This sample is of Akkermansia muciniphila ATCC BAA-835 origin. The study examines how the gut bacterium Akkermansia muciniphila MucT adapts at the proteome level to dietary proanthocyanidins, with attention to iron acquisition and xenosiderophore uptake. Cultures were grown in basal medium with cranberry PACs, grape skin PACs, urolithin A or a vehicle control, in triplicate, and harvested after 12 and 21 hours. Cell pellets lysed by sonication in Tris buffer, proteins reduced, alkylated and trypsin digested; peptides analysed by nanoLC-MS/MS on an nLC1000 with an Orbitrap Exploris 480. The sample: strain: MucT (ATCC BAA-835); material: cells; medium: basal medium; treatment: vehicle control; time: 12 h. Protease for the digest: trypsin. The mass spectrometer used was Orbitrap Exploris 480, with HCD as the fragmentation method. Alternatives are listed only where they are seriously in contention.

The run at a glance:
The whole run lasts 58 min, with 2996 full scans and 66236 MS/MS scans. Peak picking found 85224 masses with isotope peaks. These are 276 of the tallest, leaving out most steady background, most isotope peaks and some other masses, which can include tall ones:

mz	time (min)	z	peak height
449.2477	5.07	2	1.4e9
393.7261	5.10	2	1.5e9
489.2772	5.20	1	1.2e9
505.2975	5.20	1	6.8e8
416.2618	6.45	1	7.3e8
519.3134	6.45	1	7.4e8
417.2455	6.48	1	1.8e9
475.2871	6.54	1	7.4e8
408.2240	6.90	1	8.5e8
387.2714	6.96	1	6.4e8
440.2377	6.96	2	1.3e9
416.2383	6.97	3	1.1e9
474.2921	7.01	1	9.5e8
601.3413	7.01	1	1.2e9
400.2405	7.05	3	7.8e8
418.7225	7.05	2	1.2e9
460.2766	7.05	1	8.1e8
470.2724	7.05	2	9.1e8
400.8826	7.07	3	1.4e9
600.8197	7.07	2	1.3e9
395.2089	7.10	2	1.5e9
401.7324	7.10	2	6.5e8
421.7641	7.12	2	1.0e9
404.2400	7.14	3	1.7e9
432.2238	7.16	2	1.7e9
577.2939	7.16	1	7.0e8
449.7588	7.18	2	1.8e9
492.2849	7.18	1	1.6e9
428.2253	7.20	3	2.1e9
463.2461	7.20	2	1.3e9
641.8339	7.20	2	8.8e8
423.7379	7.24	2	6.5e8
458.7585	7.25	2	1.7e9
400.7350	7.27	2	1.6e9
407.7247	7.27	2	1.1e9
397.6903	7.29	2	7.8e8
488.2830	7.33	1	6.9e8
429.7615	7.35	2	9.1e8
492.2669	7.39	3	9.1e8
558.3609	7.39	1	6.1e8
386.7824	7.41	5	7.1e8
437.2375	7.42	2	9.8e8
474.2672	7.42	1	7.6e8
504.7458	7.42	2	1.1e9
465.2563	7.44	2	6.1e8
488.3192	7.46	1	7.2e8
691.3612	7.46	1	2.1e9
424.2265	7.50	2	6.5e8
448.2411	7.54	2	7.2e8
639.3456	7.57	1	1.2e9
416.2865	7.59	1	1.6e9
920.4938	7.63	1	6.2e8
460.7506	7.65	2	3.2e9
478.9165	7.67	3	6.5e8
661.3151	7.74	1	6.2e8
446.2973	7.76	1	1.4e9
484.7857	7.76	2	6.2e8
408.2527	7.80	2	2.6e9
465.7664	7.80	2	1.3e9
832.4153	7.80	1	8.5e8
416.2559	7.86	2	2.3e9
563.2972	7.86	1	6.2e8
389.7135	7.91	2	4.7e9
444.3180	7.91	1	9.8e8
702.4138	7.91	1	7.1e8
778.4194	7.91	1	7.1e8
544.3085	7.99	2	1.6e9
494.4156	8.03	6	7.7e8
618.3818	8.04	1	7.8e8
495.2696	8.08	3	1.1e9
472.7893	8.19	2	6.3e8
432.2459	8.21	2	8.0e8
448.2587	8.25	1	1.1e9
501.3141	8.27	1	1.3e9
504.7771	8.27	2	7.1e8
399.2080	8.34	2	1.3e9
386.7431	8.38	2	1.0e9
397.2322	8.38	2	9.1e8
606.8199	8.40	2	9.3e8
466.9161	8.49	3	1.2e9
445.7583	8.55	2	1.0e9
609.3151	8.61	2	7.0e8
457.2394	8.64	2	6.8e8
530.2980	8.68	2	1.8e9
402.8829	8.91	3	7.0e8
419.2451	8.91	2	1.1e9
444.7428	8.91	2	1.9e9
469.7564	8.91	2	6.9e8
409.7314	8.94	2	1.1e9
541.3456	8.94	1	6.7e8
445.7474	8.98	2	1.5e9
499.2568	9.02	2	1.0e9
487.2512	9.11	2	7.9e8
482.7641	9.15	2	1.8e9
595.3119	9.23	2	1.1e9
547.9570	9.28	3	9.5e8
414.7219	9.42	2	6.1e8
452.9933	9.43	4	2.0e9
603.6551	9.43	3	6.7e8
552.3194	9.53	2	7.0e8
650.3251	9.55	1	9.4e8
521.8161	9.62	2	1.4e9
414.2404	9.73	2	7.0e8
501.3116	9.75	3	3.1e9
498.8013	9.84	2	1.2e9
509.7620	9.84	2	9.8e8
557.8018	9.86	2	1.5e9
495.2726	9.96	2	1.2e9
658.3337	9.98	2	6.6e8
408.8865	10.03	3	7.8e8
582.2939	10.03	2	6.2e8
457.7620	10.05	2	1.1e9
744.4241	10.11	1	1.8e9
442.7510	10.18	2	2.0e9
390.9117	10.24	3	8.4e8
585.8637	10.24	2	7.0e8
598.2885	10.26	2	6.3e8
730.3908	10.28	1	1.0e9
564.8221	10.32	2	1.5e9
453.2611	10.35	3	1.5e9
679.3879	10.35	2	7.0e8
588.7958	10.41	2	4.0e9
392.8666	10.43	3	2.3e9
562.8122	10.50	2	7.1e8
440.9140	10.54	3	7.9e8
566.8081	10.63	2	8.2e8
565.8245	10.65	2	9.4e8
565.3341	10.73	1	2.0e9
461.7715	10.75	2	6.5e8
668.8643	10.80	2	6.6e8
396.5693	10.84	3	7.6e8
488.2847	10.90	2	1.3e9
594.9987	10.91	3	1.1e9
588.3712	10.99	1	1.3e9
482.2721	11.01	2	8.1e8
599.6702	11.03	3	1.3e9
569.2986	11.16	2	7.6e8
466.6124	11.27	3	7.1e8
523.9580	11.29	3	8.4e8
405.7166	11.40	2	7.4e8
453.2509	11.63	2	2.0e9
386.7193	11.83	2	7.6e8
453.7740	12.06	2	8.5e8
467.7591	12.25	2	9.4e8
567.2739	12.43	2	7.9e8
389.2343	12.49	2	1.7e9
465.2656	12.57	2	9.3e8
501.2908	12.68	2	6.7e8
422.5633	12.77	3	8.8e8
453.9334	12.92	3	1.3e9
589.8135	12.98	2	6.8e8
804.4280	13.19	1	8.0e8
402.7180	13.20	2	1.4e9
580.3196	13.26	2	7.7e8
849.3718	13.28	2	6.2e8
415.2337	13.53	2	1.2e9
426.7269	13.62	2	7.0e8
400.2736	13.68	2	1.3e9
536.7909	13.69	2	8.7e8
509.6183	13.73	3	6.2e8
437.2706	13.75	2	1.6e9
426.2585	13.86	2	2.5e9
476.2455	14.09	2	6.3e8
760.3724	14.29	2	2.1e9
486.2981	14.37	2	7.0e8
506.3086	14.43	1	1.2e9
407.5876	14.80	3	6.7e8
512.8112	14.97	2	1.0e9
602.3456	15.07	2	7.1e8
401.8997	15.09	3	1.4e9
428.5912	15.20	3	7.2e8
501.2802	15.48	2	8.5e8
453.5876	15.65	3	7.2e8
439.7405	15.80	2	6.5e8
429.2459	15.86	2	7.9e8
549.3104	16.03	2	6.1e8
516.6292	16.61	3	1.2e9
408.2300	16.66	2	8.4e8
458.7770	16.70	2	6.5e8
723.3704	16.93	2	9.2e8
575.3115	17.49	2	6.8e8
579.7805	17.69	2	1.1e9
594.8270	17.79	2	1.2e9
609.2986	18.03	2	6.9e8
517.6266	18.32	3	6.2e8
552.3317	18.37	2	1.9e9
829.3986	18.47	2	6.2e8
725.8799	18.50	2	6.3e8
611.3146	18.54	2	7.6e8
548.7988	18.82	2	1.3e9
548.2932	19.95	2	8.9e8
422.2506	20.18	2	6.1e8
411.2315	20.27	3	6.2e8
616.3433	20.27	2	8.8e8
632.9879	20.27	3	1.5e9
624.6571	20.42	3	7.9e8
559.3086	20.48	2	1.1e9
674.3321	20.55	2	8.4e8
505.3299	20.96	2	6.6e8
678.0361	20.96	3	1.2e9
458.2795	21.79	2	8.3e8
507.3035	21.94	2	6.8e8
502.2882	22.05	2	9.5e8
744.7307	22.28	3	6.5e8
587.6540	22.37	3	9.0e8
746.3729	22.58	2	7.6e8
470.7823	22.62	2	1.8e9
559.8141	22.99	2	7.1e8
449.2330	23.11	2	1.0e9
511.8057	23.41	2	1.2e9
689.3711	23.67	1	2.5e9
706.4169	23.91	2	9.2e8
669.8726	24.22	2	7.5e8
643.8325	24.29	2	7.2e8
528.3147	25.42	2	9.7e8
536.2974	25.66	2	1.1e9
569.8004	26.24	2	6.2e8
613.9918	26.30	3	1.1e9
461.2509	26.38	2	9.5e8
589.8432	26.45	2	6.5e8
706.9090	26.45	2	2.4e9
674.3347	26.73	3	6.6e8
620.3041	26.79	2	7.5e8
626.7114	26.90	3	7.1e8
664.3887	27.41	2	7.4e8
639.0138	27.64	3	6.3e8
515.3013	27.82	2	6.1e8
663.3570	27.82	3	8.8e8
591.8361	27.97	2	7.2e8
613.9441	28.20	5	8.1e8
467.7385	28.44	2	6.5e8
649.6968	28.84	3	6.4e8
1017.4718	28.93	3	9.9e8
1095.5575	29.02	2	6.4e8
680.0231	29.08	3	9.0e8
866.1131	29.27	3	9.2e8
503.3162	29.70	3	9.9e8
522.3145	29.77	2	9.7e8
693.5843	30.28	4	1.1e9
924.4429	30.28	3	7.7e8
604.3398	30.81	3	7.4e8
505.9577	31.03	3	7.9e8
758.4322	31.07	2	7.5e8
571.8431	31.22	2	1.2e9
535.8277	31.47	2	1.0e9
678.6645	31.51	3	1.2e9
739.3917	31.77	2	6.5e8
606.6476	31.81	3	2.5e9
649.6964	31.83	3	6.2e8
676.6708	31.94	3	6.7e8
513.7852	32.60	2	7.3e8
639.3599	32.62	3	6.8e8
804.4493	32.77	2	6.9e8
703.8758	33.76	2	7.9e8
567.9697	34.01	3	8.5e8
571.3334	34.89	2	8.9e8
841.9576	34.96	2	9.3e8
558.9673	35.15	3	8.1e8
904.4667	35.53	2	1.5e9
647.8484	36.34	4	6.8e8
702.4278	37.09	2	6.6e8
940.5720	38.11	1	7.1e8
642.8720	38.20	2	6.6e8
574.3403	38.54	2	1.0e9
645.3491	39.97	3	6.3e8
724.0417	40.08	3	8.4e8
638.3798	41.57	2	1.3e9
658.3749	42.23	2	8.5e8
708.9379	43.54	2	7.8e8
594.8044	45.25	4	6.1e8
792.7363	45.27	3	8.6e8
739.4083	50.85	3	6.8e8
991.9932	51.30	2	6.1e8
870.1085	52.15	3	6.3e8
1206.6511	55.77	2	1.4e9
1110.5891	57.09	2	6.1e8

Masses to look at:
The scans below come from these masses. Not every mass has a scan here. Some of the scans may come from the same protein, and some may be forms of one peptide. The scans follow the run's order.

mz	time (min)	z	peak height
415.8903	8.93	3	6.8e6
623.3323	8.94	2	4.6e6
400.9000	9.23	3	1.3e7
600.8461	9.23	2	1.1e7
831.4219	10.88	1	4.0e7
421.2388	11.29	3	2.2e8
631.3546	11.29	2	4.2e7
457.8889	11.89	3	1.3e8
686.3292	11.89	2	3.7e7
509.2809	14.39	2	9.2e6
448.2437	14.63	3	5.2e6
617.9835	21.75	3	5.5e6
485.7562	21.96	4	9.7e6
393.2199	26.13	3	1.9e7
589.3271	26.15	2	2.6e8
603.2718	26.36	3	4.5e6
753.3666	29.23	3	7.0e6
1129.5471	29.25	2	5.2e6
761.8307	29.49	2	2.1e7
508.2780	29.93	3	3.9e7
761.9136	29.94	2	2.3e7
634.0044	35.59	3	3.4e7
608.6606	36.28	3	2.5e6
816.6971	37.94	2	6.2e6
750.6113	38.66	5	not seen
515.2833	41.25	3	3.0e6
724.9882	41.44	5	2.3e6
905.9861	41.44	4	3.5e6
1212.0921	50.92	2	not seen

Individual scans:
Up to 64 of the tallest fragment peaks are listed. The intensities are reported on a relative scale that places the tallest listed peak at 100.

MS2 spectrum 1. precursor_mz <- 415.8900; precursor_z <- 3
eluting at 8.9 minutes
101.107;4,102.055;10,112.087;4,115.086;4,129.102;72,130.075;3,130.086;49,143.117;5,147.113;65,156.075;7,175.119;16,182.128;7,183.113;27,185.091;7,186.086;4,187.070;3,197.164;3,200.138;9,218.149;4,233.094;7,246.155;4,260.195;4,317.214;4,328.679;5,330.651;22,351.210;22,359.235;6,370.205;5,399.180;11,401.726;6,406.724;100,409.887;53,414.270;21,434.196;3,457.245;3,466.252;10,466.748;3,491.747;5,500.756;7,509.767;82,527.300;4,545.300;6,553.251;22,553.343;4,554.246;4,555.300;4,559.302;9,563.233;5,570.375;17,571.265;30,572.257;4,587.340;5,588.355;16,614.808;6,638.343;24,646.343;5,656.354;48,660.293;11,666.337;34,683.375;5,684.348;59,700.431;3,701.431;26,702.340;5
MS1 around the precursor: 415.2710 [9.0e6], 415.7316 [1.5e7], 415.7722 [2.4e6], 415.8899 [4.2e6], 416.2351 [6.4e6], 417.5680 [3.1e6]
Assigned peaks:
y9++ 509.767
parent-H2O+++ 409.887
y1 175.119
y8++ 466.252
E immonium 102.055
y10++ 559.302
a2 200.138
b9++ 500.756
y3 359.235
y7++ 401.726
y5 545.300
b9-H2O++ 491.747
y6 646.343
y2 246.155
y5-H2O 527.300
R-NH3 immonium 112.087
y8-H2O++ 457.245
Rank 1: QVSERTGELAR (99%)
Probably co-isolated: EMRPGLK/2 at m/z 415.73, with y1 147.113, y2 260.195, y4 414.270, y5 570.375, b5 571.265, b6 684.348

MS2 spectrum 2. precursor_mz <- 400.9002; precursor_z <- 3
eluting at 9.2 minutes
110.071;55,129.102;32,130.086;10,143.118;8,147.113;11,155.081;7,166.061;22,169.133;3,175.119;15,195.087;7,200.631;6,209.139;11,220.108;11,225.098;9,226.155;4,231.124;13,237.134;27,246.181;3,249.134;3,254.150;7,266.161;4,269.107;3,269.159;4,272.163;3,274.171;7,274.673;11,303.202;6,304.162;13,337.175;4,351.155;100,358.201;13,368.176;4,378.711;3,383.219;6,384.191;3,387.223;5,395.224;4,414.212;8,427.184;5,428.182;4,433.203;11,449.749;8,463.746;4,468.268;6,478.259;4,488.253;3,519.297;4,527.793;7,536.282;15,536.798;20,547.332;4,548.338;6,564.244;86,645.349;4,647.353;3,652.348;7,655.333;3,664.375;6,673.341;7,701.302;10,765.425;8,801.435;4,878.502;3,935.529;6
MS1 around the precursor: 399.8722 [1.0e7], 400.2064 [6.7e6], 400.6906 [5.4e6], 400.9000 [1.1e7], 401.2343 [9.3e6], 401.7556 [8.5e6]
Assigned peaks:
H immonium 110.071
y1-H2O 129.102
y10++ 536.798
y10+++ 358.201
y1 147.113
y1-NH3 130.086
y7 765.425
b8++ 449.749
internal-PGV 254.150
b10++ 527.793
y4++ 200.631
y9++ 468.268
y3 303.202
y7++ 383.219
b6 664.375
y9 935.529
b9++ 478.259
b2 266.161
parent-NH3+++ 395.224
b7 801.435
y5++ 269.159
b2-NH3 249.134
y8 878.502
b6-NH3 647.353
y2 246.181
Rank 1: KHGLLDHPGVK (99%)

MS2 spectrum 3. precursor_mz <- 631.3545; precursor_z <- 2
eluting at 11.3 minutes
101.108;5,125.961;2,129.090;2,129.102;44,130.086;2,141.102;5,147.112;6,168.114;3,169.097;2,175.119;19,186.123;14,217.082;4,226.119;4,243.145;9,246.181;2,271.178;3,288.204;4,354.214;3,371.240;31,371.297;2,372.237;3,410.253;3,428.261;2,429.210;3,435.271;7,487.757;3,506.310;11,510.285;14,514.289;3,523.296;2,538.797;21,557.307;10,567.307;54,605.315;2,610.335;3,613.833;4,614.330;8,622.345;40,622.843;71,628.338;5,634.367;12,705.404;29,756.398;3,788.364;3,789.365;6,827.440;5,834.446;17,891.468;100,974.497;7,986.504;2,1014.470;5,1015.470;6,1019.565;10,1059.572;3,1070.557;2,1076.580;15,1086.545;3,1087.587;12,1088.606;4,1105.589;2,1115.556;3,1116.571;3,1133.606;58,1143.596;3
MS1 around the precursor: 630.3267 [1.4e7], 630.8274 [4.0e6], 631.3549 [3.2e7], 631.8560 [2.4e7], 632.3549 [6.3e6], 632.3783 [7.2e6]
Assigned peaks:
y8 891.468
parent-NH3++ 622.843
y11 1133.606
y11++ 567.307
parent-H2O++ 622.345
b4 371.240
y6 705.404
y10++ 538.797
y1 175.119
y7 834.446
y10 1076.580
b2 186.123
y9++ 510.285
b11 1087.587
y5 634.367
y4 506.310
y9 1019.565
b6 557.307
b3 243.145
b10 974.497
y3 435.271
a1 101.108
b9 827.440
b7 628.338
b3-NH3 226.119
y2 288.204
b5-H2O 410.253
b8 756.398
y11-NH3 1116.571
b10++ 487.757
b7-H2O 610.335
b4-NH3 354.214
y2-NH3 271.178
b2-H2O 168.114
b2-NH3 169.097
b11-NH3 1070.557
b5 428.261
Rank 1: KGGKGEAQAFLR (99%)

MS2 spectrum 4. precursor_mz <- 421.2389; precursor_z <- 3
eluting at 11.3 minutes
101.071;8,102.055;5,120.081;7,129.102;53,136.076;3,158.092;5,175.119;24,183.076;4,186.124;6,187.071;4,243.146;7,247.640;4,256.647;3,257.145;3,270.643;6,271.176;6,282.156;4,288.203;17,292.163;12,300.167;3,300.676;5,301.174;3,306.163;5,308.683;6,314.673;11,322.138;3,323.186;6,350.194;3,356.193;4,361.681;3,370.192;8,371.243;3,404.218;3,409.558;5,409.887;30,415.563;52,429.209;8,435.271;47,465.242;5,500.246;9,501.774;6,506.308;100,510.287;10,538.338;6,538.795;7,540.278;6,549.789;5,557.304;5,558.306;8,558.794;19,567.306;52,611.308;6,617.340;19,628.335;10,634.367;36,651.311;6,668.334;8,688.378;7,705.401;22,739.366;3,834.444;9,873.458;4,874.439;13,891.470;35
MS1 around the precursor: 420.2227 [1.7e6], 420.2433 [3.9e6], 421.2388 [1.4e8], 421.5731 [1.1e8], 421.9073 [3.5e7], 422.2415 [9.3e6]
The same neutral mass as scan 3, at another charge and at about the same time. Recurring here: that scan's y4, y5, y6, y7, y8, y9++, y10++ and y11++.
Assigned peaks:
y4 506.308
y11++ 567.306
parent-NH3+++ 415.563
y3 435.271
y5 634.367
y8 891.470
y1 175.119
y6 705.401
y11-NH3++ 558.794
y5-NH3 617.340
y2 288.203
y8-NH3 874.439
b7++ 314.673
b7 628.335
y9++ 510.287
y7 834.444
y11-H2O++ 558.306
Q immonium 101.071
b8-NH3++ 370.192
b3 243.146
y6-NH3 688.378
F immonium 120.081
y10++ 538.795
b2 186.124
y9-NH3++ 501.774
b6-NH3 540.278
b7-NH3 611.308
b6-NH3++ 270.643
y2-NH3 271.176
b6 557.304
y1-NH3 158.092
E immonium 102.055
b7-NH3++ 306.163
y8-H2O 873.458
internal-GE 187.071
b8-NH3 739.366
internal-GGKG 300.167
b4 371.243
Rank 1: KGGKGEAQAFLR (99%)

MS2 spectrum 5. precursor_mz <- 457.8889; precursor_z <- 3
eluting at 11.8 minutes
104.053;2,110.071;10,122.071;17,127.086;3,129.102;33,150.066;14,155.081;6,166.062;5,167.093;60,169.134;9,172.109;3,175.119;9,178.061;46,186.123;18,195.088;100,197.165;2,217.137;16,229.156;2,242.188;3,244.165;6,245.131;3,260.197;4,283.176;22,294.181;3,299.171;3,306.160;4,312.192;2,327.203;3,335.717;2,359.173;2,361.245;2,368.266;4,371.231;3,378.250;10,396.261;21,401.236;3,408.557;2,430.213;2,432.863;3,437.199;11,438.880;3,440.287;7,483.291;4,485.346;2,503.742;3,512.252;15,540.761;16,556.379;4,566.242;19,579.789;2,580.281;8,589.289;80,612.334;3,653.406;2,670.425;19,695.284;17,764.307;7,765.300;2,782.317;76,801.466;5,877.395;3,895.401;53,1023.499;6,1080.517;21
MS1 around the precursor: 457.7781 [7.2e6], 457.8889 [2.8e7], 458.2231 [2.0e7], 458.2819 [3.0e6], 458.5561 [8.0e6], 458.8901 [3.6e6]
Assigned peaks:
b2 195.088
y10++ 589.289
y6 782.317
a2 167.093
y7 895.401
internal-PGK 283.176
internal-PGKL 396.261
y9 1080.517
y4 566.242
internal-GK 186.123
y5 695.284
y9++ 540.761
y8++ 512.252
y3 437.199
H immonium 110.071
y1 175.119
y10-H2O++ 580.281
y6-H2O 764.307
internal-PG 155.081
y8 1023.499
y2 306.160
internal-PGKLS 483.291
internal-KL 242.188
y7-H2O 877.395
y8-NH3++ 503.742
internal-PG-CO 127.086
internal-PGKLSE 612.334
y11+++ 438.880
M immonium 104.053
Rank 1: GHPGKLSEEMMR (99%)
Probably co-isolated: LMNALKPK/2 at m/z 457.78, with y2 244.165, b2 245.131, b3 359.173, b4 430.213, y4 485.346, y5 556.379, y6 670.425, y7 801.466

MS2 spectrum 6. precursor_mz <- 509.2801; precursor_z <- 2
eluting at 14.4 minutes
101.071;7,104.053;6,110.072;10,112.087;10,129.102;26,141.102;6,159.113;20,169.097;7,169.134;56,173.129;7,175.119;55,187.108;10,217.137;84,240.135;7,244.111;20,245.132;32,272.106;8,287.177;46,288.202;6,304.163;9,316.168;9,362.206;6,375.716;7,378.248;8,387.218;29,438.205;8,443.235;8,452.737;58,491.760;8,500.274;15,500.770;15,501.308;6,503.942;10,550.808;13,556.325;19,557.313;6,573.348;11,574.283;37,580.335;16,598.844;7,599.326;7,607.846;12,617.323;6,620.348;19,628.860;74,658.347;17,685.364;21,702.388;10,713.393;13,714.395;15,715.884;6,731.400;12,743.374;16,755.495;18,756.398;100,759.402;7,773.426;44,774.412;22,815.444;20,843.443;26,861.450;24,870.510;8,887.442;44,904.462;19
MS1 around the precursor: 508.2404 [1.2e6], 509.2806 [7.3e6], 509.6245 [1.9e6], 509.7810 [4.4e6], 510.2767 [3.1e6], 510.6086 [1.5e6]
Assigned peaks:
y6-NH3 756.398
a2 217.137
y7++ 452.737
y1 175.119
y4++ 287.177
y6 773.426
y7-NH3 887.442
b2 245.132
y6++ 387.218
b7 843.443
y5-NH3 685.364
a7 815.444
y4-NH3 556.325
y7 904.462
parent-NH3++ 500.770
b6 714.395
parent-H2O++ 500.274
y4 573.348
R-NH3 immonium 112.087
y5 702.388
y2 304.163
b3 316.168
y3-NH3 443.235
M immonium 104.053
Rank 1: LMAELRER (99%)

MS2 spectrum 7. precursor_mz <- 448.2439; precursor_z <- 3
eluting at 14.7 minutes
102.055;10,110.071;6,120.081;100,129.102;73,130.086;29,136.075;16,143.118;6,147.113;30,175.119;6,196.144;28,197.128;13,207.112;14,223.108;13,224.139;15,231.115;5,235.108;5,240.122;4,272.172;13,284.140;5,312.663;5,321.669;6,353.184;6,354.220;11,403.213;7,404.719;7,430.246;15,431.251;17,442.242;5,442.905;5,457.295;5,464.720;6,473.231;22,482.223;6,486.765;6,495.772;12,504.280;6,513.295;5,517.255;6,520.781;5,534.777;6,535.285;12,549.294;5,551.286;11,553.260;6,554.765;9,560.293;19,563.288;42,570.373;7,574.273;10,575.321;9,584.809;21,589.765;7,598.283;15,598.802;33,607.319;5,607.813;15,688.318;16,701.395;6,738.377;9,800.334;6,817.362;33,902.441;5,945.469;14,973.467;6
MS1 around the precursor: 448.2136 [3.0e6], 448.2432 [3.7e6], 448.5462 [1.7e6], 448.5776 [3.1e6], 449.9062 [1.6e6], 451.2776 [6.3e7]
Assigned peaks:
y1-H2O 129.102
b10++ 598.802
y1 147.113
y1-NH3 130.086
y10-H2O++ 584.809
y3 430.246
y3-NH3++ 207.112
y4++ 272.172
E immonium 102.055
y6 701.395
b5++ 321.669
b5-H2O++ 312.663
b4 513.295
parent-H2O+++ 442.242
Rank 1: RNNKEASLPWK (90%)
Probably co-isolated: FSYKENGNMPR/3 at m/z 448.21, with y1 175.119, b2 235.108, y3 403.213, y4 517.255, y5 574.273, y6 688.318, y7 817.362

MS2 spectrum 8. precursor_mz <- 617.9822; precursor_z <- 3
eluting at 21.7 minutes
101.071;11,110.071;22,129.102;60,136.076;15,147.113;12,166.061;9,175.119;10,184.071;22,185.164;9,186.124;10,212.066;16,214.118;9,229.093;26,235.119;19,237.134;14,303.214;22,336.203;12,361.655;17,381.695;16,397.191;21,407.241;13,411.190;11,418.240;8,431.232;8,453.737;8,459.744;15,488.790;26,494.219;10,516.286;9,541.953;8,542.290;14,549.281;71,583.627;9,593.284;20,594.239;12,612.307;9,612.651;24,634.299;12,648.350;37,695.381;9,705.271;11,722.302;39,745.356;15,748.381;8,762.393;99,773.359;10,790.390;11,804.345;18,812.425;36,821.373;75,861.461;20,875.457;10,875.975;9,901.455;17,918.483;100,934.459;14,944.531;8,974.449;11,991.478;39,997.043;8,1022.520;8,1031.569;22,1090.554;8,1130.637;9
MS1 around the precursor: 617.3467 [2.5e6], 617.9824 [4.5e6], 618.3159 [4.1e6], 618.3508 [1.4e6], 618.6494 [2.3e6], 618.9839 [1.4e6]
Assigned peaks:
y8 918.483
y6 762.393
b7 821.373
y4 549.281
y1-H2O 129.102
b9 991.478
b6 722.302
y5 648.350
y14++ 812.425
b2 229.093
y2 303.214
H immonium 110.071
y9 1031.569
internal-PHMQV 593.284
y7 861.461
internal-PH 235.119
b7-NH3 804.345
b6++ 361.655
y8-NH3 901.455
b2-NH3 212.066
y6++ 381.695
y8++ 459.744
b8 934.459
y14+++ 13C 542.290
b5 594.239
y1 147.113
b6-NH3 705.271
b7++ 411.190
Q immonium 101.071
b9-NH3 974.449
internal-PHMQ 494.219
internal-VN-CO 186.124
y10 1130.637
parent-NH3+++ 612.307
internal-VN 214.118
y9++ 516.286
b10 1090.554
y7++ 431.232
y14+++ 541.953
y3 418.240
Rank 1: NNPHMQVIGVNVMDRK (99%)

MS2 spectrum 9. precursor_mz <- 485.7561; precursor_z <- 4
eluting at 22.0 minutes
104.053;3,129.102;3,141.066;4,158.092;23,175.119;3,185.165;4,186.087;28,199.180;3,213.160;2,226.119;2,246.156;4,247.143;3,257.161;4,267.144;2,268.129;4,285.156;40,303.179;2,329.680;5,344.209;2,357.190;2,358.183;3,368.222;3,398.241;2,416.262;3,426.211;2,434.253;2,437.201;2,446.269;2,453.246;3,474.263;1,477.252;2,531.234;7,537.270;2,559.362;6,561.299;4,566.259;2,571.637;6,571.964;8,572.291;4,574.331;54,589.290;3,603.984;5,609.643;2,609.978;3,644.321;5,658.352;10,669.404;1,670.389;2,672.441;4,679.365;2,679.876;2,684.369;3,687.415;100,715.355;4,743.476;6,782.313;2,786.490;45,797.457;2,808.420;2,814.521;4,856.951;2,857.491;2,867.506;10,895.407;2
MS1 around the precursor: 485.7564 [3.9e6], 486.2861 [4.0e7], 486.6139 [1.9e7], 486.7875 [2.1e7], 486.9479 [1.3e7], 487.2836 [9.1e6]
Compared with scan 5, the neutral mass is about 568.35 Da heavier. Shared peaks include that scan's y1, y3, y6, y7 and y10++.
Assigned peaks:
y1-NH3 158.092
y1 175.119
M immonium 104.053
a2 199.180
y15+++ 13C 609.978
y10++ 589.290
y6 782.313
b12-NH3++ 679.365
y3 437.201
y7 895.407
y15+++ 609.643
Rank 1: LIWRGHPGKLSEEMMR (90%)
Probably co-isolated: VKDQVNLPSIDAR/3 at m/z 485.60, with y2 246.156, y5 561.299, y6 658.352, b6 684.369, b7 797.457

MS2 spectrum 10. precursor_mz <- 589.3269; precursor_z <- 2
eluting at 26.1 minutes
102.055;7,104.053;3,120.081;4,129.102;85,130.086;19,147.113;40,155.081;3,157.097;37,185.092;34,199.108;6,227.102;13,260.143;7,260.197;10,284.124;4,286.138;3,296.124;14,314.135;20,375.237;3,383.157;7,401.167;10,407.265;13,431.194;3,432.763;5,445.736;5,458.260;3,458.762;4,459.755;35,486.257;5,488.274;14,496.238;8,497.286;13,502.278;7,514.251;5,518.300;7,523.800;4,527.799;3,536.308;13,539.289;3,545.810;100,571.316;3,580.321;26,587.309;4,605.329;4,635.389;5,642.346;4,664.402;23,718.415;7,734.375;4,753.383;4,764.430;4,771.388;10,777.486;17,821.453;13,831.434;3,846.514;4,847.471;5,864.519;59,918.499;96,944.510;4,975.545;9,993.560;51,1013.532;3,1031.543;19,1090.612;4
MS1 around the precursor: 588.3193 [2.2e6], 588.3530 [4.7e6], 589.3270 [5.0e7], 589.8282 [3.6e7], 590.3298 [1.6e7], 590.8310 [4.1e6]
Assigned peaks:
y9++ 545.810
y1-H2O 129.102
y7 864.519
y8 993.560
y1 147.113
a2 157.097
b2 185.092
parent-H2O++ 580.321
y5 664.402
b3 314.135
b9 1031.543
y1-NH3 130.086
y6 777.486
b3-H2O 296.124
y8-H2O++ 488.274
y3 407.265
y8++ 497.286
y4 536.308
internal-PE 227.102
b4 401.167
b7 771.388
y2 260.197
y8-H2O 975.545
b5-H2O 496.238
y4-H2O 518.300
b4-H2O 383.157
E immonium 102.055
internal-PE-CO 199.108
b5 514.251
a5 486.257
y7++ 432.763
b7-H2O 753.383
b6 642.346
y9 1090.612
y7-H2O 846.514
F immonium 120.081
b9-H2O 1013.532
internal-ESLK 458.260
a3 286.138
Rank 1: SPESLKEFLK (99%)

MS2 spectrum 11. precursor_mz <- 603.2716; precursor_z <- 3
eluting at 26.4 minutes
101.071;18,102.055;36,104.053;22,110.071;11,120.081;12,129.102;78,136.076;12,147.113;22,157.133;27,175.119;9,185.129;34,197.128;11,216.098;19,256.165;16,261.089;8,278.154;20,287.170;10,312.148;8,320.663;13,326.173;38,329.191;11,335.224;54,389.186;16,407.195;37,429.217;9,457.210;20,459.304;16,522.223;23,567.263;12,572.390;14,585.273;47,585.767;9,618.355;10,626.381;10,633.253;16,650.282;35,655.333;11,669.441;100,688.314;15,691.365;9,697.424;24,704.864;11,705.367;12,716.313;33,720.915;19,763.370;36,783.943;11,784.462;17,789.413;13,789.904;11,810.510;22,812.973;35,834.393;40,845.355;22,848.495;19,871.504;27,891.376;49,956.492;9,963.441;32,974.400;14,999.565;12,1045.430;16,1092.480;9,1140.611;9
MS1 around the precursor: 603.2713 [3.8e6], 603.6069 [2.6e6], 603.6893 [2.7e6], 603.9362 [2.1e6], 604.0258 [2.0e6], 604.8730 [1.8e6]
Assigned peaks:
y1-H2O 129.102
b5 585.273
y7 834.393
y3 407.195
a1 102.055
y6 763.370
y5 650.282
b6 716.313
y8 963.441
y4 522.223
y1 147.113
b7 845.355
M immonium 104.053
Q immonium 101.071
y5-NH3 633.253
b9 1045.430
y3-H2O 389.186
a6 688.314
b8 974.400
b5-H2O 567.263
y9 1092.480
Rank 1: ERQGNMEEALQDMEK (98%)

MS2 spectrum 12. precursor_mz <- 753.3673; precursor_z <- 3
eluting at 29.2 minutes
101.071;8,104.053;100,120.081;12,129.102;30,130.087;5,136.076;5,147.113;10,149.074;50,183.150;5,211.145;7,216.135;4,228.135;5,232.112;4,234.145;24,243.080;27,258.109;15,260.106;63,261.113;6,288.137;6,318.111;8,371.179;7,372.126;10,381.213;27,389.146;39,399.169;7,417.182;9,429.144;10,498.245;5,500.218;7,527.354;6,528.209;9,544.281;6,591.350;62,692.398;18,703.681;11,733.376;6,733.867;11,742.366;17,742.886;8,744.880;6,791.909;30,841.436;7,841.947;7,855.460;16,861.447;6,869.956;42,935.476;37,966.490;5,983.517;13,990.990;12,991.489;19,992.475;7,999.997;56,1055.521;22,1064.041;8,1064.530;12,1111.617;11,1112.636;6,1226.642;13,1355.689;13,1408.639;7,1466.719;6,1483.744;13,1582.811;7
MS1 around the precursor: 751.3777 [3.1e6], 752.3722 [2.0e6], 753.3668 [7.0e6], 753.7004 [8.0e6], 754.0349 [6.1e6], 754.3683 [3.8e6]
Assigned peaks:
M immonium 104.053
b2 260.106
y5 591.350
y17++ 999.997
y15++ 869.956
b3 389.146
y16++ 935.476
y1-H2O 129.102
y13++ 791.909
b2-NH3 243.080
y3 381.213
y2 234.145
y18-NH3++ 1055.521
y17-NH3++ 991.489
y6 692.398
y7 855.460
internal-QE 258.109
y8 983.517
y12 1483.744
y11 1355.689
y10 1226.642
y17-H2O++ 990.990
F immonium 120.081
y9 1111.617
y12-NH3++ 733.867
y1 147.113
b3-NH3 372.126
internal-EMGV 417.182
internal-EMG 318.111
Q immonium 101.071
internal-PL 211.145
y13 1582.811
y14++ 841.436
y12-NH3 1466.719
internal-MGV 288.137
y12-H2O++ 733.376
y15-NH3++ 861.447
y8-NH3 966.490
internal-VQ 228.135
Y immonium 136.076
internal-PL-CO 183.150
y1-NH3 130.087
a2 232.112
y2-H2O 216.135
Rank 1: MQEMGVVQEDKQYTPLFSK (99%)

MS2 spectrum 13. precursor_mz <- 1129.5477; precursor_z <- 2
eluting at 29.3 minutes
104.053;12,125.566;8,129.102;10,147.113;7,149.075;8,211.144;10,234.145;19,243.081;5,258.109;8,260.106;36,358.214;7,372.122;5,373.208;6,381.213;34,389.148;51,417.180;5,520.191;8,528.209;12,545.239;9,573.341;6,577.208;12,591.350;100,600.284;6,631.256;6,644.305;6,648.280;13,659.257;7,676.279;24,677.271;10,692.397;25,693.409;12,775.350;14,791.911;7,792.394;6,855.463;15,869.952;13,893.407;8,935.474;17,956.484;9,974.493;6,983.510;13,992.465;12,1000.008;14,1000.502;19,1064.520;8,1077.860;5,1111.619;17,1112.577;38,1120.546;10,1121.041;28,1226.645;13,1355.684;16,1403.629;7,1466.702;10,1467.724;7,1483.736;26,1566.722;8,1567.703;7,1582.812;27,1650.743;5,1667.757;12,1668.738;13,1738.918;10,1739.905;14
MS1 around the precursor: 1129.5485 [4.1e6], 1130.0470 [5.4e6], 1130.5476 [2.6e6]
Same neutral mass as scan 12, at another charge and at about the same time. Recurring here: scan 12's y10, y11, y12, y13, y13++, y15++, y16++ and y17++.
Assigned peaks:
y5 591.350
b3 389.148
b2 260.106
y3 381.213
parent-NH3++ 1121.041
y13 1582.812
y12 1483.736
y6 692.397
b6 676.279
y2 234.145
y17++ 13C 1000.502
y16++ 935.474
y9 1111.619
y11 1355.684
y7 855.463
b7 775.350
y17++ 1000.008
a6 648.280
y8 983.510
y10 1226.645
y15++ 869.952
M immonium 104.053
b14 1667.757
b5 577.208
y12-NH3 1466.702
y15 1738.918
internal-PL 211.144
parent-H2O++ 1120.546
y1-H2O 129.102
b4 520.191
internal-QE 258.109
y13++ 791.911
internal-PLF 358.214
b12 1403.629
b6-NH3 659.257
y1 147.113
y5-H2O 573.341
b3-NH3 372.122
b2-NH3 243.081
internal-EMGV 417.180
Rank 1: MQEMGVVQEDKQYTPLFSK (99%)

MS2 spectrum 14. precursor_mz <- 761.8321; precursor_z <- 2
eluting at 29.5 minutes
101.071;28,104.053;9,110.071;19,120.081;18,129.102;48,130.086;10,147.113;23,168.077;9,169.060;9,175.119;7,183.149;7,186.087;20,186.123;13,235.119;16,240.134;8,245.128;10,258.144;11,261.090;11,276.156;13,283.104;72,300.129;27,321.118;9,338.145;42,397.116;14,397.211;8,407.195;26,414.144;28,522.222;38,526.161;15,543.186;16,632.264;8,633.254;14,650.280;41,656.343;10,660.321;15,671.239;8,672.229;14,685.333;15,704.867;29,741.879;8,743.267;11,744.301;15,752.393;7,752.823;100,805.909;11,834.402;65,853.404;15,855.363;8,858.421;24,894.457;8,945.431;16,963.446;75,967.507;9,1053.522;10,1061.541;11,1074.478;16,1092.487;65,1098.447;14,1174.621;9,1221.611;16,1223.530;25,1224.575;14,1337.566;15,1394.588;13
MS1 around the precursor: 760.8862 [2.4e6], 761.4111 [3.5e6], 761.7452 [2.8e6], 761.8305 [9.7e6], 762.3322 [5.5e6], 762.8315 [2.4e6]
Compared with scan 11, the neutral mass is about 285.14 Da lighter. Shared peaks include scan 11's y1, y3, y4, y5, y7, y8 and y9. Shifted by that mass: that scan's b5 to 300.129 (b3 here).
Assigned peaks:
parent-H2O++ 752.823
y8 963.446
b3-NH3 283.104
y7 834.402
y9 1092.487
y1-H2O 129.102
y5 650.280
y4 522.222
a1 101.071
b4-NH3 414.144
b3 300.129
y3 407.195
y10 1223.530
y1 147.113
b2 186.087
y9-H2O 1074.478
b5-NH3 543.186
y8-H2O 945.431
y11 1337.566
y5-NH3 633.254
b6-NH3 672.229
b10-H2O 1098.447
y2 276.156
y12 1394.588
y2-H2O 258.144
internal-ME 261.090
b7-NH3 743.267
y1-NH3 130.086
M immonium 104.053
b2-NH3 169.060
b2-H2O 168.077
b8-H2O 855.363
y5-H2O 632.264
b6-H2O 671.239
Rank 1: QGNMEEALQDMEK (99%)

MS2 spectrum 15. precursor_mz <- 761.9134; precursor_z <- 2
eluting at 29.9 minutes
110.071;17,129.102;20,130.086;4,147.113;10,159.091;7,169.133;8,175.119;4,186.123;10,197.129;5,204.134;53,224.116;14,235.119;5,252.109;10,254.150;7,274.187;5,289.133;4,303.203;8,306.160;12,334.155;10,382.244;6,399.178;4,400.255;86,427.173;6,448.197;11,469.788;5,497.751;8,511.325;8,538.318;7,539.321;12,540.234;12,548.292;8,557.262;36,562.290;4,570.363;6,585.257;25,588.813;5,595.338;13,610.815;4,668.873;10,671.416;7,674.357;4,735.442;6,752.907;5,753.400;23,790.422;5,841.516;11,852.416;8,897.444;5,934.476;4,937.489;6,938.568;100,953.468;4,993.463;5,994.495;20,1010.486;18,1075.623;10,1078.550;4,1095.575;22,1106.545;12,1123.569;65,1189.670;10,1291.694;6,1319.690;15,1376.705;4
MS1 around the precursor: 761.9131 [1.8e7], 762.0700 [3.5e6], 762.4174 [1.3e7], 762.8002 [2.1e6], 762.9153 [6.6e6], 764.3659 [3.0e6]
Assigned peaks:
y10 938.568
y4 400.255
b10 1123.569
y2 204.134
a4 557.262
b4 585.257
parent-NH3++ 753.400
a10 1095.575
y1-H2O 129.102
b9 1010.486
H immonium 110.071
b12 1319.690
internal-NH-CO 224.116
y12++ 595.338
internal-PGLTGL 539.321
a2 306.160
b10-NH3 1106.545
b3 448.197
y9 841.516
y2-H2O 186.123
y13++ 668.873
y12 1189.670
internal-NH 252.109
b2 334.155
y11 1075.623
y1 147.113
internal-PV-CO 169.133
y3 303.203
b7 852.416
y11++ 538.318
internal-PVG 254.150
W immonium 159.091
y4-H2O 382.244
y6 570.363
a12 1291.694
internal-PV 197.129
internal-HP 235.119
parent-H2O++ 752.907
y10++ 469.788
b9-NH3 993.463
b13 1376.705
y1-NH3 130.086
b8 953.468
b11++ 610.815
b10++ 562.290
internal-FNH 399.178
Rank 1: WFNHPGLTGLPVGK (99%)

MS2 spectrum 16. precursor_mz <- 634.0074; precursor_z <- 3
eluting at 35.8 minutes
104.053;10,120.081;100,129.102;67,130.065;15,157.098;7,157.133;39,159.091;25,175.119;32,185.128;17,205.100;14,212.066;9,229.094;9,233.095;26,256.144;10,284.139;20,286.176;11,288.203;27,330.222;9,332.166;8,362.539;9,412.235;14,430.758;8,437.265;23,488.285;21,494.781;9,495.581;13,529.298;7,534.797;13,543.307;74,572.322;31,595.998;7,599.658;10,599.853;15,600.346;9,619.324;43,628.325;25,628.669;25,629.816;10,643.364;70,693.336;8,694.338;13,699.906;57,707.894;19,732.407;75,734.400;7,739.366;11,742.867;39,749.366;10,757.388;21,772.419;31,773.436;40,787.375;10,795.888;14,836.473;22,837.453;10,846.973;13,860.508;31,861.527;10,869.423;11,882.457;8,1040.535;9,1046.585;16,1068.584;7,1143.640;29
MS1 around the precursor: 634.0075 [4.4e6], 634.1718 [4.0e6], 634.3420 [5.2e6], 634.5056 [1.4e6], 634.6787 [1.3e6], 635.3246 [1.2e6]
Assigned peaks:
y6 732.407
y5 619.324
y1 175.119
y7 860.508
y9++ 572.322
y13++ 772.419
y9 1143.640
y2 288.203
W immonium 159.091
parent-NH3+++ 628.325
y14++ 836.473
y4 488.285
b7 757.388
y12++ 707.894
y8 1046.585
internal-PWK 412.235
b7-H2O 739.366
M immonium 104.053
b2 229.094
b2-NH3 212.066
b9 1040.535
y7++ 430.758
y15+++ 595.998
Rank 1: NNKEASLPWKLMAELR (99%)

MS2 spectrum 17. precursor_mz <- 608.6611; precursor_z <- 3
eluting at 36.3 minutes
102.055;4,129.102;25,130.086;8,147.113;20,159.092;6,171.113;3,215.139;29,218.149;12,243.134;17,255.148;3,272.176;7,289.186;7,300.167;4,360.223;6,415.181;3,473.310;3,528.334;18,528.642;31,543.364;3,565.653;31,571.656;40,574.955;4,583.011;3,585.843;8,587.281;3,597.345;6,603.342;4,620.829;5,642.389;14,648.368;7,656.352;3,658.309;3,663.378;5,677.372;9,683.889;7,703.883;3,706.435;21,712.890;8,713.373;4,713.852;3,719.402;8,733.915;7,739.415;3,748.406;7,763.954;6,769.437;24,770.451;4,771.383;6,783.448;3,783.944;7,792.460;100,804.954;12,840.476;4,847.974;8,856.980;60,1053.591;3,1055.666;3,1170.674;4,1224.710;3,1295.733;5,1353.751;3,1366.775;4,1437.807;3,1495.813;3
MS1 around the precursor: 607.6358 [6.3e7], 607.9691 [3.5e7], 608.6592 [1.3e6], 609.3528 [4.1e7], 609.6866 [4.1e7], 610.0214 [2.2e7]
Assigned peaks:
y1-H2O 129.102
y7 769.437
y1 147.113
y1-NH3 130.086
a2 272.176
b7 771.383
W immonium 159.092
b2 300.167
y10 1053.591
Rank 1: WLSPMGVNGIPHAFAVK (90%)
Probably co-isolated: IEGDKLDLAREILAAAK/3 at m/z 609.35, with y2 218.149, b2 243.134, y3 289.186, y4 360.223, b4 415.181, y5 473.310

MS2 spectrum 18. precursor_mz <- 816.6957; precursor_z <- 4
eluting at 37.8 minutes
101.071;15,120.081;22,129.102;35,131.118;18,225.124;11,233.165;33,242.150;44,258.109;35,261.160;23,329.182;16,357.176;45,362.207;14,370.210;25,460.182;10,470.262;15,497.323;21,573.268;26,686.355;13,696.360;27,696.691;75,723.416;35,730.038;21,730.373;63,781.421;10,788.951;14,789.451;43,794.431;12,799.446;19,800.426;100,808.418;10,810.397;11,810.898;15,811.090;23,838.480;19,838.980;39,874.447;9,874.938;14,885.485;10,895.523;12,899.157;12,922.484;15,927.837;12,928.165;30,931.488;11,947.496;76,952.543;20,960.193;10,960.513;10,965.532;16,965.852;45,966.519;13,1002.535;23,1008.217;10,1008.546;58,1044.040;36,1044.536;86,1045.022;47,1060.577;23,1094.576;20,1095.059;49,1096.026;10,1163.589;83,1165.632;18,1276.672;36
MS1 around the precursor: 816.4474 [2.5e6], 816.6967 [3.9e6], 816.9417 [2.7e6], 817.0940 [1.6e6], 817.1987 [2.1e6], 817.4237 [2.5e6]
Assigned peaks:
b2 242.150
y14++ 789.451
y15++ 838.980
y1-H2O 129.102
y6 723.416
y25+++ 13C 928.165
b3 370.210
F immonium 120.081
y4 497.323
y17++ 952.543
y26+++ 965.532
Q immonium 101.071
y6++ 362.207
b14++ 794.431
y16++ 895.523
y25+++ 927.837
b2-NH3 225.124
y27+++ 1008.217
Rank 1: LQQLSGNKESFQNLVN(deam)QAVAEIKPEPPRK (50%) or LQQLSGNKESFQNLVNQ(deam)AVAEIKPEPPRK (30%)

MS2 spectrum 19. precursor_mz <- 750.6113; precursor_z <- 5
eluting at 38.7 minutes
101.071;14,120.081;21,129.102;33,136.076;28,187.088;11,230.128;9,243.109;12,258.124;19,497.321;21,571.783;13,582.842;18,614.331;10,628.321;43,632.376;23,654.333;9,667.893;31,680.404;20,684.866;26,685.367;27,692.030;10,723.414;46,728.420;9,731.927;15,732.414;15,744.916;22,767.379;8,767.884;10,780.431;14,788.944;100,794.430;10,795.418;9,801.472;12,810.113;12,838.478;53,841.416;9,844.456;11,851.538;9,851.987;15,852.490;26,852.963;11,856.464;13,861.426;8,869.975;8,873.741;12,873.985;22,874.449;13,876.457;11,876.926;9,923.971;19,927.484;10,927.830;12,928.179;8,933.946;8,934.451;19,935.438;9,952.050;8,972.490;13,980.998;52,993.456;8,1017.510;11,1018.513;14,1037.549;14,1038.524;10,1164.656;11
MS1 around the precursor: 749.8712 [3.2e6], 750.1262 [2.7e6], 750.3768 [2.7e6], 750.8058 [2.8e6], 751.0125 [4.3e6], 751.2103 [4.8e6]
Assigned peaks:
y14++ 788.944
y15++ 838.478
b17++ 980.998
y6 723.414
y1-H2O 129.102
y12++ 667.893
y11++ 632.376
y4 497.321
F immonium 120.081
b16++ 923.971
b2 258.124
y10++ 582.842
y13++ 731.927
Q immonium 101.071
b18++ 1037.549
y14-NH3++ 780.431
b7 856.464
b17-NH3++ 972.490
internal-QN 243.109
y10 1164.656
b18+++ 692.030
b11++ 614.331
y25+++ 927.484
a2 230.128
b17+++ 654.333
b6 728.420
y17++ 952.050
Rank 1: AWTKLQQLSGNKESFQNLVNQAVAEIKPEPPRK (90%)

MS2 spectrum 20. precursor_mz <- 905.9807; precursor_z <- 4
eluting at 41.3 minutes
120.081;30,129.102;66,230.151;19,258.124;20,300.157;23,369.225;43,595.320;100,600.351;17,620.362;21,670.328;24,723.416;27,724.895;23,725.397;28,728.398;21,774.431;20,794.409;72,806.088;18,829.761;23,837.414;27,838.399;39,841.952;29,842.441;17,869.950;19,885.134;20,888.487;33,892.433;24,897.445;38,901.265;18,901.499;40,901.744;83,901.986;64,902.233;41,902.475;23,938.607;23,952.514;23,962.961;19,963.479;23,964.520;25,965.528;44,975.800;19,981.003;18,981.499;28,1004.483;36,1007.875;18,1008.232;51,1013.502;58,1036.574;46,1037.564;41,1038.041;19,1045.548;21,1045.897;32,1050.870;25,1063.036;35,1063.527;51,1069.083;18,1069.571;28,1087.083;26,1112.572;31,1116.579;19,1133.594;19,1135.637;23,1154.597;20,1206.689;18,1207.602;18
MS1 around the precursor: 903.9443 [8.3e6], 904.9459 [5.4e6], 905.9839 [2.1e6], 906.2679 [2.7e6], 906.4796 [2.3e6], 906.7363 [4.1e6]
Against scan 19, the neutral mass is about 128.13 Da lighter. Recurring here: that scan's b2 and b17++. Shifted by that mass, divided by the ion's charge: scan 19's y14++ to 724.895 (y13++ here), y15++ to 774.431 (y14++ here).
Assigned peaks:
y5 595.320
parent-NH3++++ 901.744
y9 1036.574
y8 965.528
y3 369.225
parent-H2O++++ 901.499
F immonium 120.081
y13++ 13C 725.397
b17++ 13C 981.499
y6 723.416
b19++ 1087.083
internal-VAE 300.157
y13++ 724.895
b8-NH3 952.514
y10 1135.637
y28+++ 1045.548
b6 728.398
y14++ 774.431
b2 258.124
y20++ 1133.594
b17++ 981.003
y27+++ 1007.875
y19++ 1069.083
y11 1206.689
b5 600.351
Rank 1: AWTKLQQLSGNKESFQNLVNQAVAEIKPEPPR (90%)

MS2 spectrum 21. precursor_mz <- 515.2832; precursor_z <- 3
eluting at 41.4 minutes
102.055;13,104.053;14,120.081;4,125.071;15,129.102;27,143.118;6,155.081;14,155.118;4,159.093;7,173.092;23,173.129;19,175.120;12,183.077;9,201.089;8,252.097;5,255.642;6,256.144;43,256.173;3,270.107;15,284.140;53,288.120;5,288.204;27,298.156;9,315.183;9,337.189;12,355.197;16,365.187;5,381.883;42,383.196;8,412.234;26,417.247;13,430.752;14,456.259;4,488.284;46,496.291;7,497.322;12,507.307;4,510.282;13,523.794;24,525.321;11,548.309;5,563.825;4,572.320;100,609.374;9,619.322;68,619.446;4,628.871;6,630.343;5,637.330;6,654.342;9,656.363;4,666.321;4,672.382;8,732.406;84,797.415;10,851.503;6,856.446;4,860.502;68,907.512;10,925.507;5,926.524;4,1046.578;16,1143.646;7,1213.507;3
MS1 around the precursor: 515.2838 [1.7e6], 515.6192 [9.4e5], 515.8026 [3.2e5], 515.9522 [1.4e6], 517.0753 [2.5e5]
Compared with scan 16, the neutral mass is about 356.17 Da lighter. The peaks in common include scan 16's y4, y5, y6, y7, y7++, y8, y9 and y9++.
Assigned peaks:
y9++ 572.320
y6 732.406
y5 619.322
y7 860.502
internal-PW 284.140
y4 488.284
internal-PW-CO 256.144
y2 288.204
internal-PWK 412.234
y8++ 523.794
a2 173.092
y8 1046.578
b3-H2O 270.107
y7++ 430.752
M immonium 104.053
y3 417.247
a1 102.055
y1 175.120
internal-LPWK 525.321
b8-H2O 907.512
internal-WK 315.183
b2-H2O 183.077
b4-H2O 383.196
y11++ 672.382
b2 201.089
W immonium 159.093
y9 1143.646
y10++ 628.871
b3 288.120
b8 925.507
internal-PWKLM 656.363
b6-H2O 666.321
Rank 1: EASLPWKLMAELR (99%)

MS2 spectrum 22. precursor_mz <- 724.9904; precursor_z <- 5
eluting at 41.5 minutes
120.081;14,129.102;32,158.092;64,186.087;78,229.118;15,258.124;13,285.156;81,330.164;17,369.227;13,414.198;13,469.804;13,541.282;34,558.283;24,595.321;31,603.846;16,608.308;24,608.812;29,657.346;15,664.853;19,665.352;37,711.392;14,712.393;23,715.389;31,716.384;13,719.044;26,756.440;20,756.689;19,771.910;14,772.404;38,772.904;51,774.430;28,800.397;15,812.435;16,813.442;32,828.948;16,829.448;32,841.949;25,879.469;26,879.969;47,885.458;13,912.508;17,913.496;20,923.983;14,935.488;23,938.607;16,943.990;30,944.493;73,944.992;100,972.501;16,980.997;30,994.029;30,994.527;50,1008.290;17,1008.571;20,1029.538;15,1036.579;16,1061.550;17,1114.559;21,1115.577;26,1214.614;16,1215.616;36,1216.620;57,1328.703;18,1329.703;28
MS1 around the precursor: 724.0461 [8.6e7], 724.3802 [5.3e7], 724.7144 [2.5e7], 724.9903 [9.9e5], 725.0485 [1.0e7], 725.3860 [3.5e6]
The same neutral mass as scan 20, in a different charge state and at about the same time. Recurring here: that scan's b2, b17++, y3, y5, y9 and y14++.
Assigned peaks:
y1-NH3 158.092
y16-NH3++ 13C 879.969
b22+++ 829.448
y5 595.321
b17++ 980.997
y14++ 774.430
y16-NH3++ 879.469
b24++ 1328.703
b17-NH3++ 972.501
y11++ 603.846
y9 1036.579
b6-NH3 711.392
F immonium 120.081
b16++ 923.983
y13-NH3++ 716.384
y3 369.227
b2 258.124
Rank 1: AWTKLQQLSGNKESFQNLVNQAVAEIKPEPPR (90%)
Probably co-isolated: NAVETLDVITSDVTGIHATGR/3 at m/z 723.71, with b2 186.087, b3 285.156, b4 414.198, y5 541.282, y8 812.435, y12 1214.614

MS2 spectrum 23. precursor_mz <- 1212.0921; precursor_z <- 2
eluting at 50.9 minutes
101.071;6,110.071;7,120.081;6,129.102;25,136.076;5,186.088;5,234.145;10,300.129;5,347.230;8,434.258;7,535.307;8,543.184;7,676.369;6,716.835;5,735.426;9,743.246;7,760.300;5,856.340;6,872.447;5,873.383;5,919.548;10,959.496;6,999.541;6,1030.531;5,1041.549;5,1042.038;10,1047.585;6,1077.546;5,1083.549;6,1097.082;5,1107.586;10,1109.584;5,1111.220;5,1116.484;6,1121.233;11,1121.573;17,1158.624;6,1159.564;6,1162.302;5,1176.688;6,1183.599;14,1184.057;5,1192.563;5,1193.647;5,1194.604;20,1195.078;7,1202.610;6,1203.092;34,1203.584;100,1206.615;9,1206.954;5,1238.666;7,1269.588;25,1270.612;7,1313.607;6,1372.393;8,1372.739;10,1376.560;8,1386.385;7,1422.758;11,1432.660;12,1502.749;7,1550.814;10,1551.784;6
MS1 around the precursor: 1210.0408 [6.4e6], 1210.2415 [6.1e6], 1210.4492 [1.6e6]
Relative to scan 14, this peptide measures about 900.52 Da heavier. The peaks in common include scan 14's b2 and b3. Moved by the same mass: that scan's y2 to 1176.688 (y11 here), y4 to 1422.758 (y13 here), y5 to 1550.814 (y14 here).
Assigned peaks:
parent-NH3++ 1203.584
parent-H2O++ 1203.092
y1-H2O 129.102
y13 1422.758
y9 919.548
y14 1550.814
y2 234.145
y7 735.426
y5 535.307
y3 347.230
b12 1376.560
y4 434.258
b5-NH3 543.184
b8-NH3 856.340
a1 101.071
b10 1116.484
y11 1176.688
b7 760.300
b2 186.088
b8 873.383
b3 300.129
Rank 1: QGNMEEALQDMEKALSLTSISK (99%)

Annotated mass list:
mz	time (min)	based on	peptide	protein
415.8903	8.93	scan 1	QVSERTGELAR	Redoxin domain protein (B2UMF4)
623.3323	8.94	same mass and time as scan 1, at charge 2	QVSERTGELAR	Redoxin domain protein (B2UMF4)
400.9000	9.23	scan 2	KHGLLDHPGVK	Redoxin domain protein (B2UMF4)
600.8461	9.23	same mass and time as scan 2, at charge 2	KHGLLDHPGVK	Redoxin domain protein (B2UMF4)
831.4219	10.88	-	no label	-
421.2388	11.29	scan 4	KGGKGEAQAFLR	Redoxin domain protein (B2UMF4)
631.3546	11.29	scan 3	KGGKGEAQAFLR	Redoxin domain protein (B2UMF4)
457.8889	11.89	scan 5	GHPGKLSEEMMR	Redoxin domain protein (B2UMF4)
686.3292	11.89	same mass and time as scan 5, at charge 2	GHPGKLSEEMMR	Redoxin domain protein (B2UMF4)
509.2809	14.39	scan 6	LMAELRER	Redoxin domain protein (B2UMF4)
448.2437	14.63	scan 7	RNNKEASLPWK	Redoxin domain protein (B2UMF4)
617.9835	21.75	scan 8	NNPHMQVIGVNVMDRK	Redoxin domain protein (B2UMF4)
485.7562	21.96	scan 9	LIWRGHPGKLSEEMMR	Redoxin domain protein (B2UMF4)
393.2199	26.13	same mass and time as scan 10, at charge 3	SPESLKEFLK	Redoxin domain protein (B2UMF4)
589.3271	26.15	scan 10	SPESLKEFLK	Redoxin domain protein (B2UMF4)
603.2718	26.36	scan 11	ERQGNMEEALQDMEK	Redoxin domain protein (B2UMF4)
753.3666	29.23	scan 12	MQEMGVVQEDKQYTPLFSK	Redoxin domain protein (B2UMF4)
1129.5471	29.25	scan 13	MQEMGVVQEDKQYTPLFSK	Redoxin domain protein (B2UMF4)
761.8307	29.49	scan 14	QGNMEEALQDMEK	Redoxin domain protein (B2UMF4)
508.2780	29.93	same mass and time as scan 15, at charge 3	WFNHPGLTGLPVGK	Redoxin domain protein (B2UMF4)
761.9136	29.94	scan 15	WFNHPGLTGLPVGK	Redoxin domain protein (B2UMF4)
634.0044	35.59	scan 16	NNKEASLPWKLMAELR	Redoxin domain protein (B2UMF4)
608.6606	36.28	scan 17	WLSPMGVNGIPHAFAVK	Redoxin domain protein (B2UMF4)
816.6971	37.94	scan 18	LQQLSGNKESFQNLVN(deam)QAVAEIKPEPPRK (only a guess)	Redoxin domain protein (B2UMF4), if the peptide is right
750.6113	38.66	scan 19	AWTKLQQLSGNKESFQNLVNQAVAEIKPEPPRK	Redoxin domain protein (B2UMF4)
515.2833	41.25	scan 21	EASLPWKLMAELR	Redoxin domain protein (B2UMF4)
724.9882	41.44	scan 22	AWTKLQQLSGNKESFQNLVNQAVAEIKPEPPR	Redoxin domain protein (B2UMF4)
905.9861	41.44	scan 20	AWTKLQQLSGNKESFQNLVNQAVAEIKPEPPR	Redoxin domain protein (B2UMF4)
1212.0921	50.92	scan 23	QGNMEEALQDMEKALSLTSISK	Redoxin domain protein (B2UMF4)

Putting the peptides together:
- Scans 1, 2, 3, 4, 5, 6, 7, 8, 9, 10, 11, 12, 13, 14, 15, 16, 17, 19, 20, 21, 22 and 23: 19 peptides of Redoxin domain protein (Amuc_0260, B2UMF4). These scans cover residues 97-122, 145-161, 165-180, 209-231, 318-410, 413-426 and 455-465 of its 730 residues. Scan 18 may belong here too.